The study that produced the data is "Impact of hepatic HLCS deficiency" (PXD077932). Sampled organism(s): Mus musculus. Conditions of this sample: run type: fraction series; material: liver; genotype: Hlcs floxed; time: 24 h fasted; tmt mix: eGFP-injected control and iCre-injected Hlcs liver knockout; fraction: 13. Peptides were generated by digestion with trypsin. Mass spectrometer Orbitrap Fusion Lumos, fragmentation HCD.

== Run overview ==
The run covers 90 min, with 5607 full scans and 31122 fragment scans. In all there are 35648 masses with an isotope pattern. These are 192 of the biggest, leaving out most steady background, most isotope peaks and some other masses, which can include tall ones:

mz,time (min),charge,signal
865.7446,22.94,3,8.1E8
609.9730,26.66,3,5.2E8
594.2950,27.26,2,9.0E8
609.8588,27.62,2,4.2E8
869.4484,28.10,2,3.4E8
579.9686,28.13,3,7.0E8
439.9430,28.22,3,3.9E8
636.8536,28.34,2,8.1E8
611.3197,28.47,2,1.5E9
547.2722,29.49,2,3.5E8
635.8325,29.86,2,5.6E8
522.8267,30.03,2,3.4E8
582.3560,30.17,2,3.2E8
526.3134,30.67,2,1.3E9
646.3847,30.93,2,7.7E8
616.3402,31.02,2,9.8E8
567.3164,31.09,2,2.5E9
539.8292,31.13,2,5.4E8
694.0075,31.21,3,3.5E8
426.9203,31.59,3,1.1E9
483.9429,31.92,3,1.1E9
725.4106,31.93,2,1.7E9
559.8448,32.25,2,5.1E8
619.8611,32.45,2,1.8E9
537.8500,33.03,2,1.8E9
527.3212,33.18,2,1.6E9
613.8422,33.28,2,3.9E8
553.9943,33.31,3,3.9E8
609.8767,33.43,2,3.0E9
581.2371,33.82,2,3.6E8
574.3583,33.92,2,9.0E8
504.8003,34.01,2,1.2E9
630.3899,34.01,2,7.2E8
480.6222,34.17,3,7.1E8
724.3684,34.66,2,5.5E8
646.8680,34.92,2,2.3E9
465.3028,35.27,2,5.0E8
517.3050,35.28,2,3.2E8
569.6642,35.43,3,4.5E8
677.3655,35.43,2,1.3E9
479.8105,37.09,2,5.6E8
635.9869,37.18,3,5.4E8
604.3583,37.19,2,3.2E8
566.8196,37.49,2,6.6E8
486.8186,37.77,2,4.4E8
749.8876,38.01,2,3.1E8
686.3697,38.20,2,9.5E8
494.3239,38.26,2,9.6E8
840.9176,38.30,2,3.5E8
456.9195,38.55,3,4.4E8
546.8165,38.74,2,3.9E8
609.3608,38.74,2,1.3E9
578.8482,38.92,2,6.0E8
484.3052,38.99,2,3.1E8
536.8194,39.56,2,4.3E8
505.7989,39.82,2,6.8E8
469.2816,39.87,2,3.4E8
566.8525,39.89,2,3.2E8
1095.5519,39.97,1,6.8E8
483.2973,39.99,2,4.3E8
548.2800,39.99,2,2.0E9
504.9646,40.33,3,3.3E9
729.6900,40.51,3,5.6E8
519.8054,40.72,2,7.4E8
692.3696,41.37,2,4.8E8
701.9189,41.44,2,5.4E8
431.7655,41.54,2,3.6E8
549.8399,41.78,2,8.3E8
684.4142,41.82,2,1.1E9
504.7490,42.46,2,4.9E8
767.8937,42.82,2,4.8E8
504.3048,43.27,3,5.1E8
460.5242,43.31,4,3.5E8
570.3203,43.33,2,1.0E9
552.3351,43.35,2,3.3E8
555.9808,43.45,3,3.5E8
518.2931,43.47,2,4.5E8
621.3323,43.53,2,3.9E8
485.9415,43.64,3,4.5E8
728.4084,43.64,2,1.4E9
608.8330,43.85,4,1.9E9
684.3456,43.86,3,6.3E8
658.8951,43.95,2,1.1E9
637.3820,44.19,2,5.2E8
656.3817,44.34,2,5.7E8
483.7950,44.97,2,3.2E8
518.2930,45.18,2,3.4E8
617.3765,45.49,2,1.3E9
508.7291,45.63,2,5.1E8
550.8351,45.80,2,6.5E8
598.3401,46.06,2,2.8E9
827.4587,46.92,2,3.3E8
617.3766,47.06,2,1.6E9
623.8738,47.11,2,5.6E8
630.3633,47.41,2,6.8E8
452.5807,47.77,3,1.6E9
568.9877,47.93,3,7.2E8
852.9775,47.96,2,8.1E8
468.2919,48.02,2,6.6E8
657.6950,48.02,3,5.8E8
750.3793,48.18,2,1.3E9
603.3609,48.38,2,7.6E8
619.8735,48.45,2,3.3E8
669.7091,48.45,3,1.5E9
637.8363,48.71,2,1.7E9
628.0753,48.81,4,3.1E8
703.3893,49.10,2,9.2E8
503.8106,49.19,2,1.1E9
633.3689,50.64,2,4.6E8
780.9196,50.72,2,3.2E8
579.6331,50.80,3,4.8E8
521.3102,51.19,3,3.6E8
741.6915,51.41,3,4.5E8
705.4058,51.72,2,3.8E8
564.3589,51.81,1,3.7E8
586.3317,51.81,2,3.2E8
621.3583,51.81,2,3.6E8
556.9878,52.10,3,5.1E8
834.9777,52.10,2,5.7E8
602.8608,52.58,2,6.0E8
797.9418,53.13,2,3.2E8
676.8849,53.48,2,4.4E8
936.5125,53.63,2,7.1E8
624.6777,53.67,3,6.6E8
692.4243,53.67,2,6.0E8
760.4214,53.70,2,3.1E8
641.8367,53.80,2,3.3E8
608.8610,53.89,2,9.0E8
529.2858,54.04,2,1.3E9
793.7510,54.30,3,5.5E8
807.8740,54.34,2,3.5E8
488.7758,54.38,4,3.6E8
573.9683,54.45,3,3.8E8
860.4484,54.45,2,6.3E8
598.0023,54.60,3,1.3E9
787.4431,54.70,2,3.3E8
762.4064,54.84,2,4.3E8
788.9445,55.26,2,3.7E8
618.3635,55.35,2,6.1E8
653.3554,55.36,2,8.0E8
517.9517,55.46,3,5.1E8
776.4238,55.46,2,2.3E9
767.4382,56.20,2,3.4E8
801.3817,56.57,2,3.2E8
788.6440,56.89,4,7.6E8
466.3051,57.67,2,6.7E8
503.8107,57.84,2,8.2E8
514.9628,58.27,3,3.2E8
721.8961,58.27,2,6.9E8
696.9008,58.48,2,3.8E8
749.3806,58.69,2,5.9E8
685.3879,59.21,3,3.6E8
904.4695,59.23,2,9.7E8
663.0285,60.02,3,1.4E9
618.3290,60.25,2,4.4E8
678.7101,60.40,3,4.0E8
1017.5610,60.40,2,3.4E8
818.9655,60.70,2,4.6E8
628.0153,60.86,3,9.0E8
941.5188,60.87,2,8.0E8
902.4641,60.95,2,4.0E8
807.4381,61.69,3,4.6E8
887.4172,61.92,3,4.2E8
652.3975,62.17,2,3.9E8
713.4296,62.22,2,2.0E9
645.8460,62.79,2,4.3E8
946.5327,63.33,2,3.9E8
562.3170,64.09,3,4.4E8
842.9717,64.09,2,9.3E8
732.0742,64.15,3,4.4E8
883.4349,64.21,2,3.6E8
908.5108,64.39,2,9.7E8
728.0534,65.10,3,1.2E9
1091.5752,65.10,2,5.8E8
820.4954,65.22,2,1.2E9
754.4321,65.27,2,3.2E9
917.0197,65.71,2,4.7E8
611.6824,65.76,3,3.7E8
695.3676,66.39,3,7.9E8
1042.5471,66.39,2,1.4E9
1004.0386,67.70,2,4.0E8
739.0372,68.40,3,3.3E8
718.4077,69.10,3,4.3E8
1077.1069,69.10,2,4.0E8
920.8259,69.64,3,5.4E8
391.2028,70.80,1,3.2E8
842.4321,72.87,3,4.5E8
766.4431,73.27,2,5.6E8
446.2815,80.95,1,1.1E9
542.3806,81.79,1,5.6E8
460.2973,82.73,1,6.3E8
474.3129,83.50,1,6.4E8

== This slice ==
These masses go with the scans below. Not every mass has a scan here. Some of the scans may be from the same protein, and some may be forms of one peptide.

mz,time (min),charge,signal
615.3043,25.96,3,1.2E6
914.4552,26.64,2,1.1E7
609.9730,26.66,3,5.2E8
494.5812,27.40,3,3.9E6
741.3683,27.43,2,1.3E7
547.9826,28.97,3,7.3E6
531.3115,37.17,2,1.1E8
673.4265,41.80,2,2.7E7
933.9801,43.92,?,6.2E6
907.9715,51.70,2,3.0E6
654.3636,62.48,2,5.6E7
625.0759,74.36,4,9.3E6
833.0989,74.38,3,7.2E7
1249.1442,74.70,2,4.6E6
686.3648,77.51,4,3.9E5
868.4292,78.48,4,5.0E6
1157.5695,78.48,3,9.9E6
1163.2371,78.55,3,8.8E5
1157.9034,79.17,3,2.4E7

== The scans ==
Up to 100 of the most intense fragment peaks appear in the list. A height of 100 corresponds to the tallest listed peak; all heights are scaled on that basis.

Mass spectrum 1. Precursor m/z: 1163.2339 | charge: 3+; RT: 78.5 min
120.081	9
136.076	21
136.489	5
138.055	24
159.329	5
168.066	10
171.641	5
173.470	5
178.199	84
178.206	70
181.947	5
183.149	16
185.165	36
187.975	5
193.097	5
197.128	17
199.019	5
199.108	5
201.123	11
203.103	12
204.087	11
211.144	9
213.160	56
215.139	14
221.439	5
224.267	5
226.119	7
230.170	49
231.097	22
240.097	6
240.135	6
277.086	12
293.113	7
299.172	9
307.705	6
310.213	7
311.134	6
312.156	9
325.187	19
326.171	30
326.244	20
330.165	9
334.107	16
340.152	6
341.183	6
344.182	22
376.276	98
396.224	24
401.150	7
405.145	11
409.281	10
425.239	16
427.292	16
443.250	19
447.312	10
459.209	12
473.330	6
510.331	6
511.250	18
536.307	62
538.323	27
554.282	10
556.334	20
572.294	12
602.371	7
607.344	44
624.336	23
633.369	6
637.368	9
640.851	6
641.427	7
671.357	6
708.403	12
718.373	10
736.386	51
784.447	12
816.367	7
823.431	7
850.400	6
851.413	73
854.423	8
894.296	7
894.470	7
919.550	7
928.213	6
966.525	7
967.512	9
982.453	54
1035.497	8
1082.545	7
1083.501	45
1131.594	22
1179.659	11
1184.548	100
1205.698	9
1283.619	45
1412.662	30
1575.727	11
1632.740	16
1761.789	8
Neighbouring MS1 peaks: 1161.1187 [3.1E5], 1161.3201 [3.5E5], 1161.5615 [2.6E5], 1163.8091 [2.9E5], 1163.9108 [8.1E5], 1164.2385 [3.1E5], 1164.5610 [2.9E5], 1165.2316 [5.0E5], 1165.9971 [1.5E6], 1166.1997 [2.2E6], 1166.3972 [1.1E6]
Candidate peptides:
  (+229.16)-ITEIDPINALQAAM(+15.99)EGYEVTTMDEAC(+57.02)K(+229.16) (good)
Ion assignments:
- Y immonium, 136.08
- whole tag, 230.17
- int INA, 299.17
- int EVT-H2O, 312.16
- int PIN, 325.19
- int IDP, 326.17
- int EVT, 330.17
- int M(+15.99)EG, 334.11
- int TEI, 344.18
- y1+, 376.28
- int PINA, 396.22
- int AM(+15.99)EG, 405.15
- int TEID, 459.21
- y2+, 536.31
- y3+, 607.34
- int PINALQ, 637.37
- y4-H2O+, 718.37
- y4+, 736.39
- y5+, 851.41
- y6+, 982.45
- y7+, 1083.50
- y8+, 1184.55
- y9+, 1283.62
- y10+, 1412.66
- y11+, 1575.73
- y12+, 1632.74
- y13+, 1761.79

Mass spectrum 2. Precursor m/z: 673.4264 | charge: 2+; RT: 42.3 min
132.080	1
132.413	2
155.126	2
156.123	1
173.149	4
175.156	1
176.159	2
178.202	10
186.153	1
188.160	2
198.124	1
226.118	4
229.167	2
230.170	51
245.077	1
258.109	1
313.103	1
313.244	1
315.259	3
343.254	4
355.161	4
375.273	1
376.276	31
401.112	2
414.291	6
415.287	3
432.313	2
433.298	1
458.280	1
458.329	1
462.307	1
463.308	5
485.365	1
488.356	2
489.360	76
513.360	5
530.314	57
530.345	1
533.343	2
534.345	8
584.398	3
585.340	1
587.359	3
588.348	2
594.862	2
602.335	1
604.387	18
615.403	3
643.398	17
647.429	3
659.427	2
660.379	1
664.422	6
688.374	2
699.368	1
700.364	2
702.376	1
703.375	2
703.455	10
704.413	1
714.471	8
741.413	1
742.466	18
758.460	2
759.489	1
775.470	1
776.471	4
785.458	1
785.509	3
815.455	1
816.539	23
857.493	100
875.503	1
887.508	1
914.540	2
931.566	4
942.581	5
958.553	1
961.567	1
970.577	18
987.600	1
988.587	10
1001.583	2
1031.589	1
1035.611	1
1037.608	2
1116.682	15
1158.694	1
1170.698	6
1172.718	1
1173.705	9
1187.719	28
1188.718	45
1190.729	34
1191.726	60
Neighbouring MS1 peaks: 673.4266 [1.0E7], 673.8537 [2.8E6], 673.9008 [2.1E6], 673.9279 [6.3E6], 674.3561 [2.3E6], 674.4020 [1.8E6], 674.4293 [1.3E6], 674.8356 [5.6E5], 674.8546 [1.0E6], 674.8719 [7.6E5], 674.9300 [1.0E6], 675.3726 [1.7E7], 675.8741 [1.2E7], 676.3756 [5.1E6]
Candidate peptides:
  K(+229.16)GDIVDIK(+229.16) (good)
  (+229.16)-KGDIVDIK(+229.16) (speculative)
Positional isomers that this scan does not fully resolve.
Ion assignments (top candidate):
- whole tag, 230.17
- y1+, 376.28
- b2+, 415.29
- y2+, 489.36
- b3+, 530.31
- y3-NH3+, 587.36
- y3+, 604.39
- a4+, 615.40
- b4+, 643.40
- prec-H2O++, 664.42
- y4+, 703.46
- a5+, 714.47
- b5+, 742.47
- y5+, 816.54
- b6+, 857.49
- y6-NH3+, 914.54
- y6+, 931.57
- a7+, 942.58
- b7+, 970.58
- y7+, 988.59

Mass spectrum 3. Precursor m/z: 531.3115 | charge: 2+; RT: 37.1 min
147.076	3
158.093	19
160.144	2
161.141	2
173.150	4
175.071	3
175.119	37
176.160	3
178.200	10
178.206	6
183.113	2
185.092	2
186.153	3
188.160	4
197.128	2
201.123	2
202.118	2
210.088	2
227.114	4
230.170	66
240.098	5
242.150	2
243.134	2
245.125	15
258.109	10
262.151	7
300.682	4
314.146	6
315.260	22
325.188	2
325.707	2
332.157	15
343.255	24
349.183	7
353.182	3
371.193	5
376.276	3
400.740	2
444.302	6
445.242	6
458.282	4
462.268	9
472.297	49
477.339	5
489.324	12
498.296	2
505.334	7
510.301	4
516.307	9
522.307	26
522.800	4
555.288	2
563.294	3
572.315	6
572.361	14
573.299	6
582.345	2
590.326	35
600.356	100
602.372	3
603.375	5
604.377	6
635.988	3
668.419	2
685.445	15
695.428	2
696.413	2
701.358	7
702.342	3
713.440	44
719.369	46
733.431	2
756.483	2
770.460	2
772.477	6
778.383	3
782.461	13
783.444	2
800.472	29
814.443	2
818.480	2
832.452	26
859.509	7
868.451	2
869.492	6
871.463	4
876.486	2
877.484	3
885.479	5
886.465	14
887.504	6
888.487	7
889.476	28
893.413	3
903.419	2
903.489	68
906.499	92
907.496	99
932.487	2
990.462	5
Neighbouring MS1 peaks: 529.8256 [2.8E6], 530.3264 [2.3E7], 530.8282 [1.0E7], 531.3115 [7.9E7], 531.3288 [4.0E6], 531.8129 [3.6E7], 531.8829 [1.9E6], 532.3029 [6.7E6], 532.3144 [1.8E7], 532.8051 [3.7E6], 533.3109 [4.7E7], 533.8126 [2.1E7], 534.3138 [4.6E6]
Candidate peptides:
  (+229.16)-IEQLSSR (firm)
Ion assignments:
- int SS-CO, 147.08
- y1-NH3+, 158.09
- int SS, 175.07
- y1+, 175.12
- int LS-H2O, 183.11
- int LS, 201.12
- whole tag, 230.17
- int EQ-H2O, 240.10
- int QL, 242.15
- y2-NH3+, 245.13
- int EQ, 258.11
- y2+, 262.15
- a1+, 315.26
- y3-NH3+, 332.16
- b1+, 343.26
- y3+, 349.18
- int EQL-H2O, 353.18
- int EQL, 371.19
- a2+, 444.30
- y4-NH3+, 445.24
- y4+, 462.27
- b2+, 472.30
- prec-H2O++, 522.31
- prec-NH3++, 522.80
- y5-H2O+, 572.32
- a3+, 572.36
- y5-NH3+, 573.30
- b3-H2O+, 582.35
- y5+, 590.33
- b3+, 600.36
- a4+, 685.45
- b4-H2O+, 695.43
- b4-NH3+, 696.41
- y6-H2O+, 701.36
- y6-NH3+, 702.34
- b4+, 713.44
- y6+, 719.37
- a5+, 772.48
- b5-H2O+, 782.46
- b5-NH3+, 783.44
- b5+, 800.47
- a6+, 859.51
- b6-H2O+, 869.49
- b6+, 887.50

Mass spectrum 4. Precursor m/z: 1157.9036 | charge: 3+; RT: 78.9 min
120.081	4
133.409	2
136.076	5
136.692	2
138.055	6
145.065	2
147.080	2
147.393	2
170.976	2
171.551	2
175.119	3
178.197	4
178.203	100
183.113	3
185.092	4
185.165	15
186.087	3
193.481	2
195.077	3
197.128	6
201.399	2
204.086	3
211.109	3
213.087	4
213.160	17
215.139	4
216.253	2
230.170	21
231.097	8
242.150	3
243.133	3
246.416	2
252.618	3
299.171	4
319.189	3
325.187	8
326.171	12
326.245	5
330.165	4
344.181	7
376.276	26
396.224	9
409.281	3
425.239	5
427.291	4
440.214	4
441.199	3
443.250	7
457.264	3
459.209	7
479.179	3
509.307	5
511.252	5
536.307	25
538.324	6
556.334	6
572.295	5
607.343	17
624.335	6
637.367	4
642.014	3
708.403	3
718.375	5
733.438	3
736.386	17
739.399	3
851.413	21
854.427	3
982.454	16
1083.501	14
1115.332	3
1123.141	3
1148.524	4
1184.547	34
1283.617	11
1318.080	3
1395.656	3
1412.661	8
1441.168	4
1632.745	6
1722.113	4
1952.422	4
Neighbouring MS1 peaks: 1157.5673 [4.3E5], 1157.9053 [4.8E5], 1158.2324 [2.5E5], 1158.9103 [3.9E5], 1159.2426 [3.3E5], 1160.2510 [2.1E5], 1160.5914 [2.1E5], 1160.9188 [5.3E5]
Relative to scan 1, the neutral mass is about 15.99 Da lighter. The peaks in common include that scan's y4+, y5+, y6+, y7+, y8+, y9+, y10+ and y12+.
Candidate peptides:
  (+229.16)-ITEIDPINALQAAMEGYEVTTMDEAC(+57.02)K(+229.16) (good)
Ion assignments:
- Y immonium, 136.08
- whole tag, 230.17
- int INA, 299.17
- int PIN, 325.19
- int IDP, 326.17
- int EVT, 330.17
- int TEI, 344.18
- y1+, 376.28
- int PINA, 396.22
- int DPIN, 440.21
- int TEID, 459.21
- int EGYE, 479.18
- int PINAL, 509.31
- y2+, 536.31
- y3+, 607.34
- int PINALQ, 637.37
- y4-H2O+, 718.38
- y4+, 736.39
- y5+, 851.41
- y6+, 982.45
- y7+, 1083.50
- y8+, 1184.55
- y9+, 1283.62
- y10+, 1412.66
- y12+, 1632.75

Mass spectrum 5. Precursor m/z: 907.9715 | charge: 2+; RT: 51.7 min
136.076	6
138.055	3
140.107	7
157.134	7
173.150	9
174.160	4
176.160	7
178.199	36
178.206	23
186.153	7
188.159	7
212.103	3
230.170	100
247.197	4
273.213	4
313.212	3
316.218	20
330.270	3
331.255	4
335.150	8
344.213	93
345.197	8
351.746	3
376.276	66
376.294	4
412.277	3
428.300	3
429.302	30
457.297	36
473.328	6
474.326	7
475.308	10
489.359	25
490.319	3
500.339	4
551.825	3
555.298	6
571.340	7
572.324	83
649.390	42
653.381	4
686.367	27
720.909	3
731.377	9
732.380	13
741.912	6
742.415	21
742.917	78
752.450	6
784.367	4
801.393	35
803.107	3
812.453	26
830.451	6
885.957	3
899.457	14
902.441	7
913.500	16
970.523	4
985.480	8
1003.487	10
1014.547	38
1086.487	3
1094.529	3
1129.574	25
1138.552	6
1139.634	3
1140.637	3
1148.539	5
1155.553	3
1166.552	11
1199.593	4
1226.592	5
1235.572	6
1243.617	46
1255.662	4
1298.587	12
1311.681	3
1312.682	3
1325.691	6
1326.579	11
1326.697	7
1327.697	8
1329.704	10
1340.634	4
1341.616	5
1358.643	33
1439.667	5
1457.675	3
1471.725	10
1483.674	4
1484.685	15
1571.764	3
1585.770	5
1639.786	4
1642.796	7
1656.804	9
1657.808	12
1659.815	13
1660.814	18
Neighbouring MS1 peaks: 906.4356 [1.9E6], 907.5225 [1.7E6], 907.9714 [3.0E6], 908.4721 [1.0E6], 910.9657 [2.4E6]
Candidate peptides:
  (+229.16)-NIN(+0.98)NDTTYC(+57.02)IK(+229.16) (firm)
Ion assignments:
- Y immonium, 136.08
- whole tag, 230.17
- a1+, 316.22
- b1+, 344.21
- y1+, 376.28
- a2+, 429.30
- b2+, 457.30
- y2+, 489.36
- b3-NH3+, 555.30
- b3+, 572.32
- y3+, 649.39
- b4+, 686.37
- b5-NH3+, 784.37
- b5+, 801.39
- y4+, 812.45
- prec-NH3++, 899.46
- b6+, 902.44
- y5+, 913.50
- b7-H2O+, 985.48
- b7+, 1003.49
- y6+, 1014.55
- y7+, 1129.57
- a8+, 1138.55
- b8-H2O+, 1148.54
- b8+, 1166.55
- y8-NH3+, 1226.59
- y8+, 1243.62
- a9+, 1298.59
- b9+, 1326.58
- y9-H2O+, 1340.63
- y9-NH3+, 1341.62
- y9+, 1358.64
- b10+, 1439.67
- y10+, 1471.73

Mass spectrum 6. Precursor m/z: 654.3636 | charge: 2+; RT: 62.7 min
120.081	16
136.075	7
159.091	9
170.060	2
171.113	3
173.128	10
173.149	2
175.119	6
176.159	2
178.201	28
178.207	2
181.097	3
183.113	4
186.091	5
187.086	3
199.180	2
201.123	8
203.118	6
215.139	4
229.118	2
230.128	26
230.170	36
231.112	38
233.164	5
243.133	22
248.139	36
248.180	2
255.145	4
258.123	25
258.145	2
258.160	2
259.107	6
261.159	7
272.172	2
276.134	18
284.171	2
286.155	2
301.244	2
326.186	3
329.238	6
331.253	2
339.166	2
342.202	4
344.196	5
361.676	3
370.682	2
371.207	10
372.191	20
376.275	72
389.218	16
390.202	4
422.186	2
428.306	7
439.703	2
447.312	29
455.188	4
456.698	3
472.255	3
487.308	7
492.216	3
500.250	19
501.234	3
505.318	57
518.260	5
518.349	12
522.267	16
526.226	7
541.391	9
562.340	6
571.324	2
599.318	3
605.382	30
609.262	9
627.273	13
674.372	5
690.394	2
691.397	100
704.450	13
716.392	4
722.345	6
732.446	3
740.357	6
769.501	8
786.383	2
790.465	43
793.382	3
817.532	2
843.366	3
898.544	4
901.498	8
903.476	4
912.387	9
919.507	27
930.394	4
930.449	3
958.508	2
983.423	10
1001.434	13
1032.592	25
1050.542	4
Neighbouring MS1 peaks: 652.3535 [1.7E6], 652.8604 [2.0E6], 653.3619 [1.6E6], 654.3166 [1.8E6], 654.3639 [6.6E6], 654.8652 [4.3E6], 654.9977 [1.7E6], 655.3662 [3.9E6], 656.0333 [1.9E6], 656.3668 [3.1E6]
Candidate peptides: unassigned

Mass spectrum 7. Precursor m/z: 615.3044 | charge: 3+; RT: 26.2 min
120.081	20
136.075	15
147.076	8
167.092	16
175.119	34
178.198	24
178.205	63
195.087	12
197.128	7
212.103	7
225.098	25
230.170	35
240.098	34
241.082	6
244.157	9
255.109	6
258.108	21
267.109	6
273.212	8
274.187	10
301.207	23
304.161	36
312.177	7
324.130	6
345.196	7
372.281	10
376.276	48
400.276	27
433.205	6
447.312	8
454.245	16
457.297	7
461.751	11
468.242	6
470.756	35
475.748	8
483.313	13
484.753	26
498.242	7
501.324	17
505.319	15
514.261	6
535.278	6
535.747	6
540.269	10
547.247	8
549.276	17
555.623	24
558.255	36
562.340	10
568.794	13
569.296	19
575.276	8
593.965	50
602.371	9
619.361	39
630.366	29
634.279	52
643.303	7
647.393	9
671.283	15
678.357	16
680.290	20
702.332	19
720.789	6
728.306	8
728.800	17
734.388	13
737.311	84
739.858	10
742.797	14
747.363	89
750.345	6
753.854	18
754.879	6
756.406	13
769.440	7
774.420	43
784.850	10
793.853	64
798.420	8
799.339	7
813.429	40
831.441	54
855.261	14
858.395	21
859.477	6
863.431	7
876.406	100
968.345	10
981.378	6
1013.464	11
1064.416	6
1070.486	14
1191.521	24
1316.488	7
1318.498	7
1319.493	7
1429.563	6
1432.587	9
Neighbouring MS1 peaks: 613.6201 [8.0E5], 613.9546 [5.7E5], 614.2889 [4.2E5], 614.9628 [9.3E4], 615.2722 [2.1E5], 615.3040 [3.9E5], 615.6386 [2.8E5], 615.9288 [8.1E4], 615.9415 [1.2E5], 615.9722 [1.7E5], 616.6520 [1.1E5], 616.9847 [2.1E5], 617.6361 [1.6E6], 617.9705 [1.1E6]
Candidate peptides: unassigned

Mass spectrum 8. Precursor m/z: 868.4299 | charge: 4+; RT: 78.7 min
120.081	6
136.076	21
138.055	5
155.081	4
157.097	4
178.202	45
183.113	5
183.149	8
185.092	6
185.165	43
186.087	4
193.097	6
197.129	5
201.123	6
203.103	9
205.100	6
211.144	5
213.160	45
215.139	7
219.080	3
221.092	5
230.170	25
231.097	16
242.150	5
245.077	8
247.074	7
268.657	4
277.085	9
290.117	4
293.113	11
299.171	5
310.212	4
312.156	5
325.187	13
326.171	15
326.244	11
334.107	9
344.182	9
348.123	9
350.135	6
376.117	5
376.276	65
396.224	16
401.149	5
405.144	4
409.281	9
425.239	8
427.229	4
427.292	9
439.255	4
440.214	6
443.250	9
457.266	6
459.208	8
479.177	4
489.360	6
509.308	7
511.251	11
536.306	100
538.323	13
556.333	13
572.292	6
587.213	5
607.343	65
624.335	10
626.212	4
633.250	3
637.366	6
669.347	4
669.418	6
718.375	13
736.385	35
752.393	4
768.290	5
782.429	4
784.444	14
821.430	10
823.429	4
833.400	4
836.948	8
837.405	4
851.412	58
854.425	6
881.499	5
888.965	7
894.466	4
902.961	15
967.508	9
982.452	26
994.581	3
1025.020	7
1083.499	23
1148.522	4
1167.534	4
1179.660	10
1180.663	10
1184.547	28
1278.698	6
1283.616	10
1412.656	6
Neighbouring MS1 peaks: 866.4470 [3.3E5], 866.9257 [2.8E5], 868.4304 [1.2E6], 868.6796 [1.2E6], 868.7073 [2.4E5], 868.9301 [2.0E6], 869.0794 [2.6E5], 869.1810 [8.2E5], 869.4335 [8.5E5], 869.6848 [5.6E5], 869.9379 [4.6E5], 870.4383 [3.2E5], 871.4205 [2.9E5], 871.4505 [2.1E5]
Against scan 1, this peptide measures about 16.99 Da lighter. The peaks in common include scan 1's y3+, y4+, y5+, y6+, y7+, y8+, y9+ and y10+.
Candidate peptides:
  VIITEIDPINALQAAM(+15.99)EGYEVTTMDEAC(+57.02)K(+229.16) (firm)
Ion assignments:
- Y immonium, 136.08
- int VT-H2O, 183.11
- int PI-CO, 183.15
- int TT-H2O, 185.09
- a2+, 185.17
- int NA, 186.09
- int GY-CO, 193.10
- int IT-H2O, 197.13
- int VT, 201.12
- int TT, 203.10
- int PI, 211.14
- b2+, 213.16
- int IT, 215.14
- int AM(+15.99), 219.08
- int GY, 221.09
- whole tag, 230.17
- int TE, 231.10
- int LQ, 242.15
- int DE, 245.08
- int MD, 247.07
- y2++, 268.66
- int M(+15.99)E, 277.09
- int AAM(+15.99), 290.12
- int YE, 293.11
- int INA, 299.17
- int PIN, 325.19
- int IDP, 326.17
- b3+, 326.24
- int M(+15.99)EG, 334.11
- int ITE, 344.18
- int AM(+15.99)E, 348.12
- int EGY, 350.14
- int MDE, 376.12
- y1+, 376.28
- int PINA, 396.22
- int AM(+15.99)EG, 405.14
- b4-H2O+, 409.28
- int NALQ, 427.23
- b4+, 427.29
- int IDPI, 439.26
- int DPIN, 440.21
- int IITE, 457.27
- int TEID, 459.21
- int EGYE, 479.18
- int PINAL, 509.31
- y2+, 536.31
- b5-H2O+, 538.32
- b5+, 556.33
- y3+, 607.34
- int PINALQ, 637.37
- b6+, 669.42
- y4-H2O+, 718.38
- y4+, 736.39
- b7+, 784.44
- y5-H2O+, 833.40
- y5+, 851.41
- b8+, 881.50
- y6+, 982.45
- b9+, 994.58
- y7+, 1083.50
- b11+, 1179.66
- b11+ 13C, 1180.66
- y8+, 1184.55
- y9+, 1283.62
- y10+, 1412.66

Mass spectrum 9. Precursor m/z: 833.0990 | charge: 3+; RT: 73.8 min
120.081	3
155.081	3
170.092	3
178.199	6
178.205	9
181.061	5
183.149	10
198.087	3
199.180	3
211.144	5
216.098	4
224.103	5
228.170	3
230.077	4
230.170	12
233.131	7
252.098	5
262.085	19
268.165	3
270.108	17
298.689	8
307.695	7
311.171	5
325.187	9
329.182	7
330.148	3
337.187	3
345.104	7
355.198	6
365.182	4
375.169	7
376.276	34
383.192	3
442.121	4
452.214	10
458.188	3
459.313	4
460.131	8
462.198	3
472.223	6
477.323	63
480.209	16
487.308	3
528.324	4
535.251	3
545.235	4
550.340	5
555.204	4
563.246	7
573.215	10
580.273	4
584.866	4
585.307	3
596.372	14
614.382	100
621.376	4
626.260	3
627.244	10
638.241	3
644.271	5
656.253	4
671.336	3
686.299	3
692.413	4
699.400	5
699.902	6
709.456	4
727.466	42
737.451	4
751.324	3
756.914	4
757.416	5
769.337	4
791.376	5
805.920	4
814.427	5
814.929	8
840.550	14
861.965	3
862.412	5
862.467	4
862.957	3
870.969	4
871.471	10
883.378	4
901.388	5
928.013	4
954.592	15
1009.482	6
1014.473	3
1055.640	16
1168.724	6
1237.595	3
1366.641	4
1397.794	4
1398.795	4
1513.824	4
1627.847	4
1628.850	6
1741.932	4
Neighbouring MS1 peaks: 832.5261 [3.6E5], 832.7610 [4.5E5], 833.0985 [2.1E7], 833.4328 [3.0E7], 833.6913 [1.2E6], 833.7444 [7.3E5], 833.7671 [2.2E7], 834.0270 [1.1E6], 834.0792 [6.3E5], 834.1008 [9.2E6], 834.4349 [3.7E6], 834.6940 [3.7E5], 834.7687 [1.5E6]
Candidate peptides:
  DGPLNM(+15.99)ILDDGGDLTNLIHTK(+229.16) (firm)
Ion assignments:
- int GP, 155.08
- int PL-CO, 183.15
- int TN-H2O, 198.09
- int PL, 211.14
- int TN, 216.10
- int DGG, 230.08
- whole tag, 230.17
- b3-H2O+, 252.10
- int NM(+15.99), 262.09
- int GPL, 268.17
- b3+, 270.11
- y3-H2O++, 298.69
- y3++, 307.70
- int LTN-H2O, 311.17
- int PLN, 325.19
- int LTN, 329.18
- int DDGG, 345.10
- a4+, 355.20
- b4-H2O+, 365.18
- int LNM(+15.99), 375.17
- y1+, 376.28
- b4+, 383.19
- y2-H2O+, 459.31
- int PLNM(+15.99), 472.22
- y2+, 477.32
- b5-NH3+, 480.21
- y7++, 528.32
- b6-CH4SO+, 580.27
- y8++, 584.87
- int PLNM(+15.99)I, 585.31
- y3-H2O+, 596.37
- y3+, 614.38
- b6-H2O+, 626.26
- b6-NH3+, 627.24
- b6+, 644.27
- y11++, 699.40
- y11++ 13C, 699.90
- y4-H2O+, 709.46
- y4+, 727.47
- y12++, 756.91
- y12++ 13C, 757.42
- y13-NH3++, 805.92
- y13++, 814.43
- y13++ 13C, 814.93
- y5+, 840.55
- y14-H2O++, 861.97
- y14-H2O++ 13C, 862.47
- y14++, 870.97
- y6+, 954.59
- y7+, 1055.64
- y8+, 1168.72
- y11+, 1397.79
- y11+ 13C, 1398.80
- y13+, 1627.85
- y13+ 13C, 1628.85

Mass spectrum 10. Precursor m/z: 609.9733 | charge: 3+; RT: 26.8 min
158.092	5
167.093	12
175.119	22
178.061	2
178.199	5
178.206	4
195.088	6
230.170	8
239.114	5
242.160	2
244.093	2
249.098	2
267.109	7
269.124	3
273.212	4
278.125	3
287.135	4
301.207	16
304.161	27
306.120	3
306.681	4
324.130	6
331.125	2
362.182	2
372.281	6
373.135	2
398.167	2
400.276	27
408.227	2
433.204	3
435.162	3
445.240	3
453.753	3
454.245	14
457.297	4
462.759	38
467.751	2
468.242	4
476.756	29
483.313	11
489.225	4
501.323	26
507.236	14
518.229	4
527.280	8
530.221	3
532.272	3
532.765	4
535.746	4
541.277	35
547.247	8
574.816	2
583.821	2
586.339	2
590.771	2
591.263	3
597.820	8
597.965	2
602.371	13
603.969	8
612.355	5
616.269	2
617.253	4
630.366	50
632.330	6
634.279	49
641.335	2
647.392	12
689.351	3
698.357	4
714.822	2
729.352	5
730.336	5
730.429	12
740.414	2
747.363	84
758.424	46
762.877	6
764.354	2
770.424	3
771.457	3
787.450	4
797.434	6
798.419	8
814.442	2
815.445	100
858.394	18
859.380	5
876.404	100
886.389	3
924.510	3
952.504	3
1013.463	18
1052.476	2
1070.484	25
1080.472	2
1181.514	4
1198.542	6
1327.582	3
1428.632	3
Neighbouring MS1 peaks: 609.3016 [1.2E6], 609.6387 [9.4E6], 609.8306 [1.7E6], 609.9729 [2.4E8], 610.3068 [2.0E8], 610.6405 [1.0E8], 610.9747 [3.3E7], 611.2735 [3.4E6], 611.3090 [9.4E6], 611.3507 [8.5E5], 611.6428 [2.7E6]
Candidate peptides:
  (+229.16)-AVTEQGHELSNEER (firm)
Ion assignments:
- y1-NH3+, 158.09
- int GH-CO, 167.09
- y1+, 175.12
- int GH, 195.09
- whole tag, 230.17
- int HE-CO, 239.11
- int NE, 244.09
- int HE-H2O, 249.10
- int HE, 267.11
- a1+, 273.21
- y2-NH3+, 287.14
- b1+, 301.21
- y2+, 304.16
- int GHE-H2O, 306.12
- int GHE, 324.13
- int SNE, 331.13
- a2+, 372.28
- int NEE, 373.14
- b2+, 400.28
- y3+, 433.20
- b7-H2O++, 467.75
- b7-NH3++, 468.24
- b7++, 476.76
- b3-H2O+, 483.31
- b3+, 501.32
- y8++, 507.24
- y4-NH3+, 530.22
- b8-H2O++, 532.27
- b8-NH3++, 532.77
- y9++, 535.75
- b8++, 541.28
- y4+, 547.25
- y10-H2O++, 590.77
- y10-NH3++, 591.26
- b9++, 597.82
- a4+, 602.37
- prec-H2O+++, 603.97
- b4-H2O+, 612.36
- y5-H2O+, 616.27
- y5-NH3+, 617.25
- b4+, 630.37
- b10-H2O++, 632.33
- y5+, 634.28
- b10++, 641.34
- b11-H2O++, 689.35
- b11++, 698.36
- y12++, 714.82
- y6-H2O+, 729.35
- y6-NH3+, 730.34
- a5+, 730.43
- b5-H2O+, 740.41
- y6+, 747.36
- b5+, 758.42
- b12++, 762.88
- y13++, 764.35
- a6+, 787.45
- b6-H2O+, 797.43
- b6-NH3+, 798.42
- b6+, 815.45
- y7-H2O+, 858.39
- y7-NH3+, 859.38
- y7+, 876.40
- a7+, 924.51
- b7+, 952.50
- y8+, 1013.46
- y9-H2O+, 1052.48
- y9+, 1070.48
- y10-NH3+, 1181.51
- y10+, 1198.54
- y11+, 1327.58
- y12+, 1428.63

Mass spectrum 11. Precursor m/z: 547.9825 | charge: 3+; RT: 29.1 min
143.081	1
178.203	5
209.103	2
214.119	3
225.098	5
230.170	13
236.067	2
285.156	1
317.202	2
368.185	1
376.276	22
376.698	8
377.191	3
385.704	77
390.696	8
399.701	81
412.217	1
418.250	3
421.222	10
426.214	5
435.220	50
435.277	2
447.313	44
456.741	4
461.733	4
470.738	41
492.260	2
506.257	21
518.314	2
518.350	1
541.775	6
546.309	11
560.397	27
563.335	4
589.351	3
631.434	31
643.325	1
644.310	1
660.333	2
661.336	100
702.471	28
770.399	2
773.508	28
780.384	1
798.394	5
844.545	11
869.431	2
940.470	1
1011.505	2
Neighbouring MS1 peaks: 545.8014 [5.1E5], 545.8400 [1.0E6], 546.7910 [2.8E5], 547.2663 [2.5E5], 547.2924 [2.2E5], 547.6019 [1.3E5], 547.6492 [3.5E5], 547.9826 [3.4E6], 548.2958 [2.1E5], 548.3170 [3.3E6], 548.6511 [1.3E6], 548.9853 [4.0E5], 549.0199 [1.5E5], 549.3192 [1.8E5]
Candidate peptides:
  (+229.16)-STQDHAAAAIAK(+229.16) (firm)
Ion assignments:
- int AA, 143.08
- int HA, 209.10
- int AAA, 214.12
- whole tag, 230.17
- int AAAA, 285.16
- b1+, 317.20
- y1+, 376.28
- b5-H2O++, 390.70
- b5++, 399.70
- b2+, 418.25
- b6-H2O++, 426.21
- b6++, 435.22
- y2+, 447.31
- b7-H2O++, 461.73
- b7++, 470.74
- b8++, 506.26
- a3+, 518.31
- b9++, 541.78
- b3+, 546.31
- y3+, 560.40
- y4+, 631.43
- b4-H2O+, 643.33
- b4-NH3+, 644.31
- b4+, 661.34
- y5+, 702.47
- a5+, 770.40
- y6+, 773.51
- b5-H2O+, 780.38
- b5+, 798.39
- y7+, 844.55
- b6+, 869.43
- b7+, 940.47
- b8+, 1011.51

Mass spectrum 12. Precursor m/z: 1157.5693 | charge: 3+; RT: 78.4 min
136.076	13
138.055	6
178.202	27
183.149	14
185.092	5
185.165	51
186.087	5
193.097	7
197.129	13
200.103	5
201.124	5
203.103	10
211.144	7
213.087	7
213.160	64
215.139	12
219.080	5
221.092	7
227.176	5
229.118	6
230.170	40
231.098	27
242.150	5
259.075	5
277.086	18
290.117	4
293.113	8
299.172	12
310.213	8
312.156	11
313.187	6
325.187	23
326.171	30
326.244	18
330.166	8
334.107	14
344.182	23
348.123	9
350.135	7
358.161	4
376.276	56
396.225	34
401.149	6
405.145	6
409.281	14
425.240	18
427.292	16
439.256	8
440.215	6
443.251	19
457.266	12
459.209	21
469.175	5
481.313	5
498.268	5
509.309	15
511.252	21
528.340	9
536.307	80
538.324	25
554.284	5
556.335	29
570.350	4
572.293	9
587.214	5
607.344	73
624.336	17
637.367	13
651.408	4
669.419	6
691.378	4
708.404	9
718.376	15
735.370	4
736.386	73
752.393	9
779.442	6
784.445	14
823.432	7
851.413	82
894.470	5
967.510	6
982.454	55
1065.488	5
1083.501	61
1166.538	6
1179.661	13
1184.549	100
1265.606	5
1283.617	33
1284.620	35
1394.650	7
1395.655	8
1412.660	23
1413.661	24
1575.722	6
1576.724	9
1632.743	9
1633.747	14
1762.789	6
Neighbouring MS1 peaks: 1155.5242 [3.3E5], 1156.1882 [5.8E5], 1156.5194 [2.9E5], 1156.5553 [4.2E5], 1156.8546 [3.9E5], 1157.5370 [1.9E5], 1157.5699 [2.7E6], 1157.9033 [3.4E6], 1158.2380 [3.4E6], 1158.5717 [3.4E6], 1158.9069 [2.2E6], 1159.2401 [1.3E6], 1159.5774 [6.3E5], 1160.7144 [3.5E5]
Same neutral mass as scan 8, in a different charge state and at about the same time. The peaks in common include that scan's y3+, y4+, y5+, y6+, y7+, y8+, y9+ and y10+.
Candidate peptides:
  VIITEIDPINALQAAM(+15.99)EGYEVTTMDEAC(+57.02)K(+229.16) (firm)
Ion assignments:
- Y immonium, 136.08
- int PI-CO, 183.15
- int DP-CO, 185.09
- a2+, 185.17
- int NA, 186.09
- int GY-CO, 193.10
- int IT-H2O, 197.13
- int QA, 200.10
- int VT, 201.12
- int TT, 203.10
- int PI, 211.14
- int DP, 213.09
- b2+, 213.16
- int IT, 215.14
- int AM(+15.99), 219.08
- int GY, 221.09
- int II, 227.18
- int ID, 229.12
- whole tag, 230.17
- int TE, 231.10
- int LQ, 242.15
- int M(+15.99)E-H2O, 259.08
- int M(+15.99)E, 277.09
- int AAM(+15.99), 290.12
- int YE, 293.11
- int INA, 299.17
- int EVT-H2O, 312.16
- int ALQ, 313.19
- int PIN, 325.19
- int IDP, 326.17
- b3+, 326.24
- int EVT, 330.17
- int M(+15.99)EG, 334.11
- int ITE, 344.18
- int AM(+15.99)E, 348.12
- int EGY, 350.14
- int EID, 358.16
- y1+, 376.28
- int PINA, 396.23
- int AM(+15.99)EG, 405.15
- b4-H2O+, 409.28
- b4+, 427.29
- int IDPI, 439.26
- int DPIN, 440.22
- int IITE, 457.27
- int TEID, 459.21
- int PINAL, 509.31
- a5+, 528.34
- y2+, 536.31
- b5-H2O+, 538.32
- b5+, 556.34
- y3+, 607.34
- int PINALQ, 637.37
- b6-H2O+, 651.41
- b6+, 669.42
- y4-H2O+, 718.38
- y4+, 736.39
- b7+, 784.45
- y5+, 851.41
- y6+, 982.45
- y7-H2O+, 1065.49
- y7+, 1083.50
- y8-H2O+, 1166.54
- b11+, 1179.66
- y8+, 1184.55
- y9-H2O+, 1265.61
- y9+, 1283.62
- y9+ 13C, 1284.62
- y10-H2O+, 1394.65
- y10-H2O+ 13C, 1395.66
- y10+, 1412.66
- y10+ 13C, 1413.66
- y11+, 1575.72
- y11+ 13C, 1576.72
- y12+, 1632.74
- y12+ 13C, 1633.75

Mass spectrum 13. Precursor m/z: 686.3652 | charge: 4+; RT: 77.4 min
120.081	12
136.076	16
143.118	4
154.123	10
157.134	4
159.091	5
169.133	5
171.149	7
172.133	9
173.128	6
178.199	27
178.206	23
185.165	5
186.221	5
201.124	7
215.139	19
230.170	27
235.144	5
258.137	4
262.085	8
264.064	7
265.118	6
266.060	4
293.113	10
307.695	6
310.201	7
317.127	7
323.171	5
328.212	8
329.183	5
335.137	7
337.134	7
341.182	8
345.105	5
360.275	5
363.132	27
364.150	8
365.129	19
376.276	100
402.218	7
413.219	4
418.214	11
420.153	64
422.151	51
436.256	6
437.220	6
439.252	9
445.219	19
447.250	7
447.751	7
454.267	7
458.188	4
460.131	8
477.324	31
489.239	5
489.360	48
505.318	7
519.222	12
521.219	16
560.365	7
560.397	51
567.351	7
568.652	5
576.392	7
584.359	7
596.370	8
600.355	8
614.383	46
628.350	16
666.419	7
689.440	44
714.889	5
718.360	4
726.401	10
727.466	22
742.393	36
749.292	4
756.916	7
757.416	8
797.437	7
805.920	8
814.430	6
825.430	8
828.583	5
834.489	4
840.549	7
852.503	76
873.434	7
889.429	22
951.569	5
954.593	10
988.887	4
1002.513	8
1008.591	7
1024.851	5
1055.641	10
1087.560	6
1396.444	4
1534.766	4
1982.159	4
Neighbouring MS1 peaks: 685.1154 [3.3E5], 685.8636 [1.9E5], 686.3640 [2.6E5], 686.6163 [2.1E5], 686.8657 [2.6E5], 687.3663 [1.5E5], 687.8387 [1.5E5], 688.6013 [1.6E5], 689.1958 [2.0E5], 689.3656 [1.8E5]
Relative to scan 9, this peptide measures about 245.16 Da heavier. Recurring here: that scan's y3+, y3++, y4+, y5+, y6+, y7+, y12++ and y13++. Shifted by that mass: that scan's b4+ to 628.35, b6+ to 889.43.
Candidate peptides:
  (+229.16)-DGP(+15.99)LNM(+15.99)ILDDGGDLTNLIHTK(+229.16) (fair)
Ion assignments:
- whole tag, 230.17
- y3++, 307.70
- int LTN, 329.18
- int P(+15.99)LN, 341.18
- int DDGG, 345.11
- y1+, 376.28
- b2+, 402.22
- y2+, 477.32
- int M(+15.99)ILD, 489.24
- y3-H2O+, 596.37
- a4+, 600.36
- y3+, 614.38
- b4+, 628.35
- y4+, 727.47
- b5+, 742.39
- y12++, 756.92
- y12++ 13C, 757.42
- y13-NH3++, 805.92
- y13++, 814.43
- b6-CH4SO+, 825.43
- y5+, 840.55
- b6+, 889.43
- y6+, 954.59
- b7+, 1002.51
- y7+, 1055.64

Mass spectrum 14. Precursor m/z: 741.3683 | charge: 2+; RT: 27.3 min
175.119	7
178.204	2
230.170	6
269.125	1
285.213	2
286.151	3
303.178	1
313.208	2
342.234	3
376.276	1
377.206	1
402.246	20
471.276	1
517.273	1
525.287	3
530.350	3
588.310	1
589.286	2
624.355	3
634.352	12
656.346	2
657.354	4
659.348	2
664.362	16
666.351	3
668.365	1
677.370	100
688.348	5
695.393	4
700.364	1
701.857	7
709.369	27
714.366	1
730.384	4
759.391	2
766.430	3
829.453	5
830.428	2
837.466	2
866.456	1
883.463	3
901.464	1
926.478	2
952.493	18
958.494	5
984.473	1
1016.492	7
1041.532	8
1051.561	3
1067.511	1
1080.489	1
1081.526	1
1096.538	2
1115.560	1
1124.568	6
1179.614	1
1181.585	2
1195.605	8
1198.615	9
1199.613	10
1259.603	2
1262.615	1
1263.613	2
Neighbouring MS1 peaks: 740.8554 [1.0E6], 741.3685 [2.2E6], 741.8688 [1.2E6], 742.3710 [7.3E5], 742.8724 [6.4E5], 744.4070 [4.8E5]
Candidate peptides:
  (+229.16)-M(+15.99)M(+15.99)EVAAADVQR (good)
Ion assignments:
- y1+, 175.12
- whole tag, 230.17
- y2-NH3+, 286.15
- y2+, 303.18
- b1+, 377.21
- y3+, 402.25
- y4+, 517.27
- y5+, 588.31
- b3-CH4SO+, 589.29
- y6+, 659.35
- prec-CH4SO++, 709.37
- y7+, 730.38
- b5-CH4SO+, 759.39
- y8+, 829.45
- b6-CH4SO+, 830.43
- b7-CH4SO+, 901.46
- y9+, 958.49
- b8-CH4SO+, 1016.49
- y10-CH4SO+, 1041.53
- b8+, 1080.49
- b9-CH4SO+, 1115.56

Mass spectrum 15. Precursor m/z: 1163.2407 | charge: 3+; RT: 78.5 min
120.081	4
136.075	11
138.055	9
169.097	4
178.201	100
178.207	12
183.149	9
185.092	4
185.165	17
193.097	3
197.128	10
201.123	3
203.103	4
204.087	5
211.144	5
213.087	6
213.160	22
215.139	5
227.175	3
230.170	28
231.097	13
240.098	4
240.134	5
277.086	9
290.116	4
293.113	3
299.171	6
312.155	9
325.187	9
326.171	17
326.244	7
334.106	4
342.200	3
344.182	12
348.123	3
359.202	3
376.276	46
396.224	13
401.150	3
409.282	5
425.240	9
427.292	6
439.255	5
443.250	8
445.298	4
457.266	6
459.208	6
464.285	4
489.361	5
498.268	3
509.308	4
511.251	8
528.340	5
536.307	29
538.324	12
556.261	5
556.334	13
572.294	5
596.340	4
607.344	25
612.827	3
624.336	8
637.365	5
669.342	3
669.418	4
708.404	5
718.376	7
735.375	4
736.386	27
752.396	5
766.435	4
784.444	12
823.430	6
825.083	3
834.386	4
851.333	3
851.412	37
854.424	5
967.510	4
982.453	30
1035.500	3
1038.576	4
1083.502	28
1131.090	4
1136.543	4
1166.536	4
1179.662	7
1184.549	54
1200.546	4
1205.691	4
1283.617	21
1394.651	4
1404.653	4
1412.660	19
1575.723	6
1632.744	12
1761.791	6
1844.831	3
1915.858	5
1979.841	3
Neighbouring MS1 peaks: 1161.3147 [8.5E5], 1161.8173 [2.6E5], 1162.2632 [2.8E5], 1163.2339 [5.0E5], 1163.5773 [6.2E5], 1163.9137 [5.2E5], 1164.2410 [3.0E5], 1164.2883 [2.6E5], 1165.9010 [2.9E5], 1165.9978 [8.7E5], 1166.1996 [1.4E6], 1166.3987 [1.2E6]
The same precursor as scan 1 and at about the same time. The peaks in common include scan 1's y6+, y7+, y8+, y9+, y10+, y11+, y12+ and y13+.
Candidate peptides:
  (+229.16)-ITEIDPINALQAAM(+15.99)EGYEVTTMDEAC(+57.02)K(+229.16) (firm)
Ion assignments:
- Y immonium, 136.08
- whole tag, 230.17
- int AAM(+15.99), 290.12
- int INA, 299.17
- int PIN, 325.19
- int IDP, 326.17
- int M(+15.99)EG, 334.11
- int TEI, 344.18
- int AM(+15.99)E, 348.12
- y1+, 376.28
- int PINA, 396.22
- int IDPI, 439.26
- int TEID, 459.21
- int PINAL, 509.31
- y2+, 536.31
- y3+, 607.34
- int PINALQ, 637.37
- y4-H2O+, 718.38
- y4+, 736.39
- y5-NH3+, 834.39
- y5+, 851.41
- y6+, 982.45
- y7+, 1083.50
- y8-H2O+, 1166.54
- y8+, 1184.55
- y9+, 1283.62
- y10-H2O+, 1394.65
- y10+, 1412.66
- y11+, 1575.72
- y12+, 1632.74
- y13+, 1761.79
- y14-CH4SO+, 1844.83
- y15-CH4SO+, 1915.86

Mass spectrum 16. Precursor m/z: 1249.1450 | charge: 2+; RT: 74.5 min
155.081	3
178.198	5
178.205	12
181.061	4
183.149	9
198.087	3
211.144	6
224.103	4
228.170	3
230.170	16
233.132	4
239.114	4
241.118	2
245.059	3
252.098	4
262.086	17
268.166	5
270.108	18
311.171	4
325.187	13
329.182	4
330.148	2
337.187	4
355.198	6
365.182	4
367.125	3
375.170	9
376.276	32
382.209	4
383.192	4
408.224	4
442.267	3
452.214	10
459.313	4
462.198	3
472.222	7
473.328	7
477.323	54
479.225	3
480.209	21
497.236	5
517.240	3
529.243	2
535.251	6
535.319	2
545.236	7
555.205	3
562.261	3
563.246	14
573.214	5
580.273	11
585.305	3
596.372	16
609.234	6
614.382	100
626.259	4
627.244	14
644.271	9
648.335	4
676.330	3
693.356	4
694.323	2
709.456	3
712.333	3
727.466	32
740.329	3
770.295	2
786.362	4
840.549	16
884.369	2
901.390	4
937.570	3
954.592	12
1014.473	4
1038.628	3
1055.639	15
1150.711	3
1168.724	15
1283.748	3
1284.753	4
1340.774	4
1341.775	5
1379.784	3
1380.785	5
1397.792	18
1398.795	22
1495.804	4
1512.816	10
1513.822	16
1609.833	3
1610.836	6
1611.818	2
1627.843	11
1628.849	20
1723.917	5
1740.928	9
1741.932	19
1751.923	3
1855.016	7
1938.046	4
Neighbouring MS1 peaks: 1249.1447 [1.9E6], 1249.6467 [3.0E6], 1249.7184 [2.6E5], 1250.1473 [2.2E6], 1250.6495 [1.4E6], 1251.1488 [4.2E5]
The same neutral mass as scan 9, in a different charge state. The peaks in common include scan 9's y3+, y4+, y5+, y6+, y7+, y8+, y11+ and y13+.
Candidate peptides:
  DGPLNM(+15.99)ILDDGGDLTNLIHTK(+229.16) (firm)
Ion assignments:
- int GP, 155.08
- int PL-CO, 183.15
- int PL, 211.14
- whole tag, 230.17
- int HT, 239.11
- b3-H2O+, 252.10
- int NM(+15.99), 262.09
- int GPL, 268.17
- b3+, 270.11
- int LTN-H2O, 311.17
- int PLN, 325.19
- int LTN, 329.18
- a4+, 355.20
- b4-H2O+, 365.18
- int LNM(+15.99), 375.17
- y1+, 376.28
- int GPLN, 382.21
- b4+, 383.19
- int LTNL, 442.27
- y2-H2O+, 459.31
- int PLNM(+15.99), 472.22
- y2+, 477.32
- b5-H2O+, 479.23
- b5-NH3+, 480.21
- b5+, 497.24
- b6-CH4SO+, 580.27
- int PLNM(+15.99)I, 585.31
- y3-H2O+, 596.37
- y3+, 614.38
- b6-H2O+, 626.26
- b6-NH3+, 627.24
- b6+, 644.27
- b7-CH4SO+, 693.36
- y4-H2O+, 709.46
- y4+, 727.47
- b7-NH3+, 740.33
- y5+, 840.55
- y6-NH3+, 937.57
- y6+, 954.59
- y7+, 1055.64
- y8-H2O+, 1150.71
- y8+, 1168.72
- y9+, 1283.75
- y9+ 13C, 1284.75
- y10+, 1340.77
- y10+ 13C, 1341.78
- y11-H2O+, 1379.78
- y11+, 1397.79
- y11+ 13C, 1398.80
- y12-NH3+, 1495.80
- y12+, 1512.82
- y12+ 13C, 1513.82
- y13-H2O+, 1609.83
- y13+, 1627.84
- y13+ 13C, 1628.85
- y14-NH3+, 1723.92
- y14+, 1740.93

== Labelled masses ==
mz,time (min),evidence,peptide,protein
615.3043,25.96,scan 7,unlabelled,-
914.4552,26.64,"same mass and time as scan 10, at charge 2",(+229.16)-AVTEQGHELSNEER,Ywhab
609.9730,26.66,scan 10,(+229.16)-AVTEQGHELSNEER,Ywhab
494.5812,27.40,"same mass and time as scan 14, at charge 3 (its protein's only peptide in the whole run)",(+229.16)-M(+15.99)M(+15.99)EVAAADVQR,Cndp2 (rests on one peptide)
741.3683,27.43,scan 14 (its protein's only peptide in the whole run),(+229.16)-M(+15.99)M(+15.99)EVAAADVQR,Cndp2 (rests on one peptide)
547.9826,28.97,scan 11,(+229.16)-STQDHAAAAIAK(+229.16),Ahcy
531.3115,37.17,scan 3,(+229.16)-IEQLSSR,Lactb2
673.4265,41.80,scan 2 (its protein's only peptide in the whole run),K(+229.16)GDIVDIK(+229.16) (site uncertain),Rpl21 (rests on one peptide)
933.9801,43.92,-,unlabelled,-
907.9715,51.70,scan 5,(+229.16)-NIN(+0.98)NDTTYC(+57.02)IK(+229.16),Lactb2
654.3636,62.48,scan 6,unlabelled,-
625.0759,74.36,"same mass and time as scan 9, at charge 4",DGPLNM(+15.99)ILDDGGDLTNLIHTK(+229.16),Ahcy
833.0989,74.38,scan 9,DGPLNM(+15.99)ILDDGGDLTNLIHTK(+229.16),Ahcy
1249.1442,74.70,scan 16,DGPLNM(+15.99)ILDDGGDLTNLIHTK(+229.16),Ahcy
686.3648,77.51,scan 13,(+229.16)-DGP(+15.99)LNM(+15.99)ILDDGGDLTNLIHTK(+229.16) (uncertain),"Ahcy, if the peptide is right"
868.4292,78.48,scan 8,VIITEIDPINALQAAM(+15.99)EGYEVTTMDEAC(+57.02)K(+229.16),Ahcy
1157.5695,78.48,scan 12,VIITEIDPINALQAAM(+15.99)EGYEVTTMDEAC(+57.02)K(+229.16),Ahcy
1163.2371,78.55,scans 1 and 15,(+229.16)-ITEIDPINALQAAM(+15.99)EGYEVTTMDEAC(+57.02)K(+229.16),Ahcy
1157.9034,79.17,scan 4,(+229.16)-ITEIDPINALQAAMEGYEVTTMDEAC(+57.02)K(+229.16),Ahcy

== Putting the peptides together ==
- Scans 1, 4, 8, 9, 11, 12, 15 and 16: 4 peptides of Adenosylhomocysteinase (Ahcy, P50247). These scans cover residues 83-94, 122-142 and 239-267 of its 432 residues. Scan 13 may belong here too.
- Scans 3 and 5: 2 peptides of Endoribonuclease LACTB2 (Lactb2, Q99KR3). These scans cover residues 8-14 and 92-102 of its 288 residues.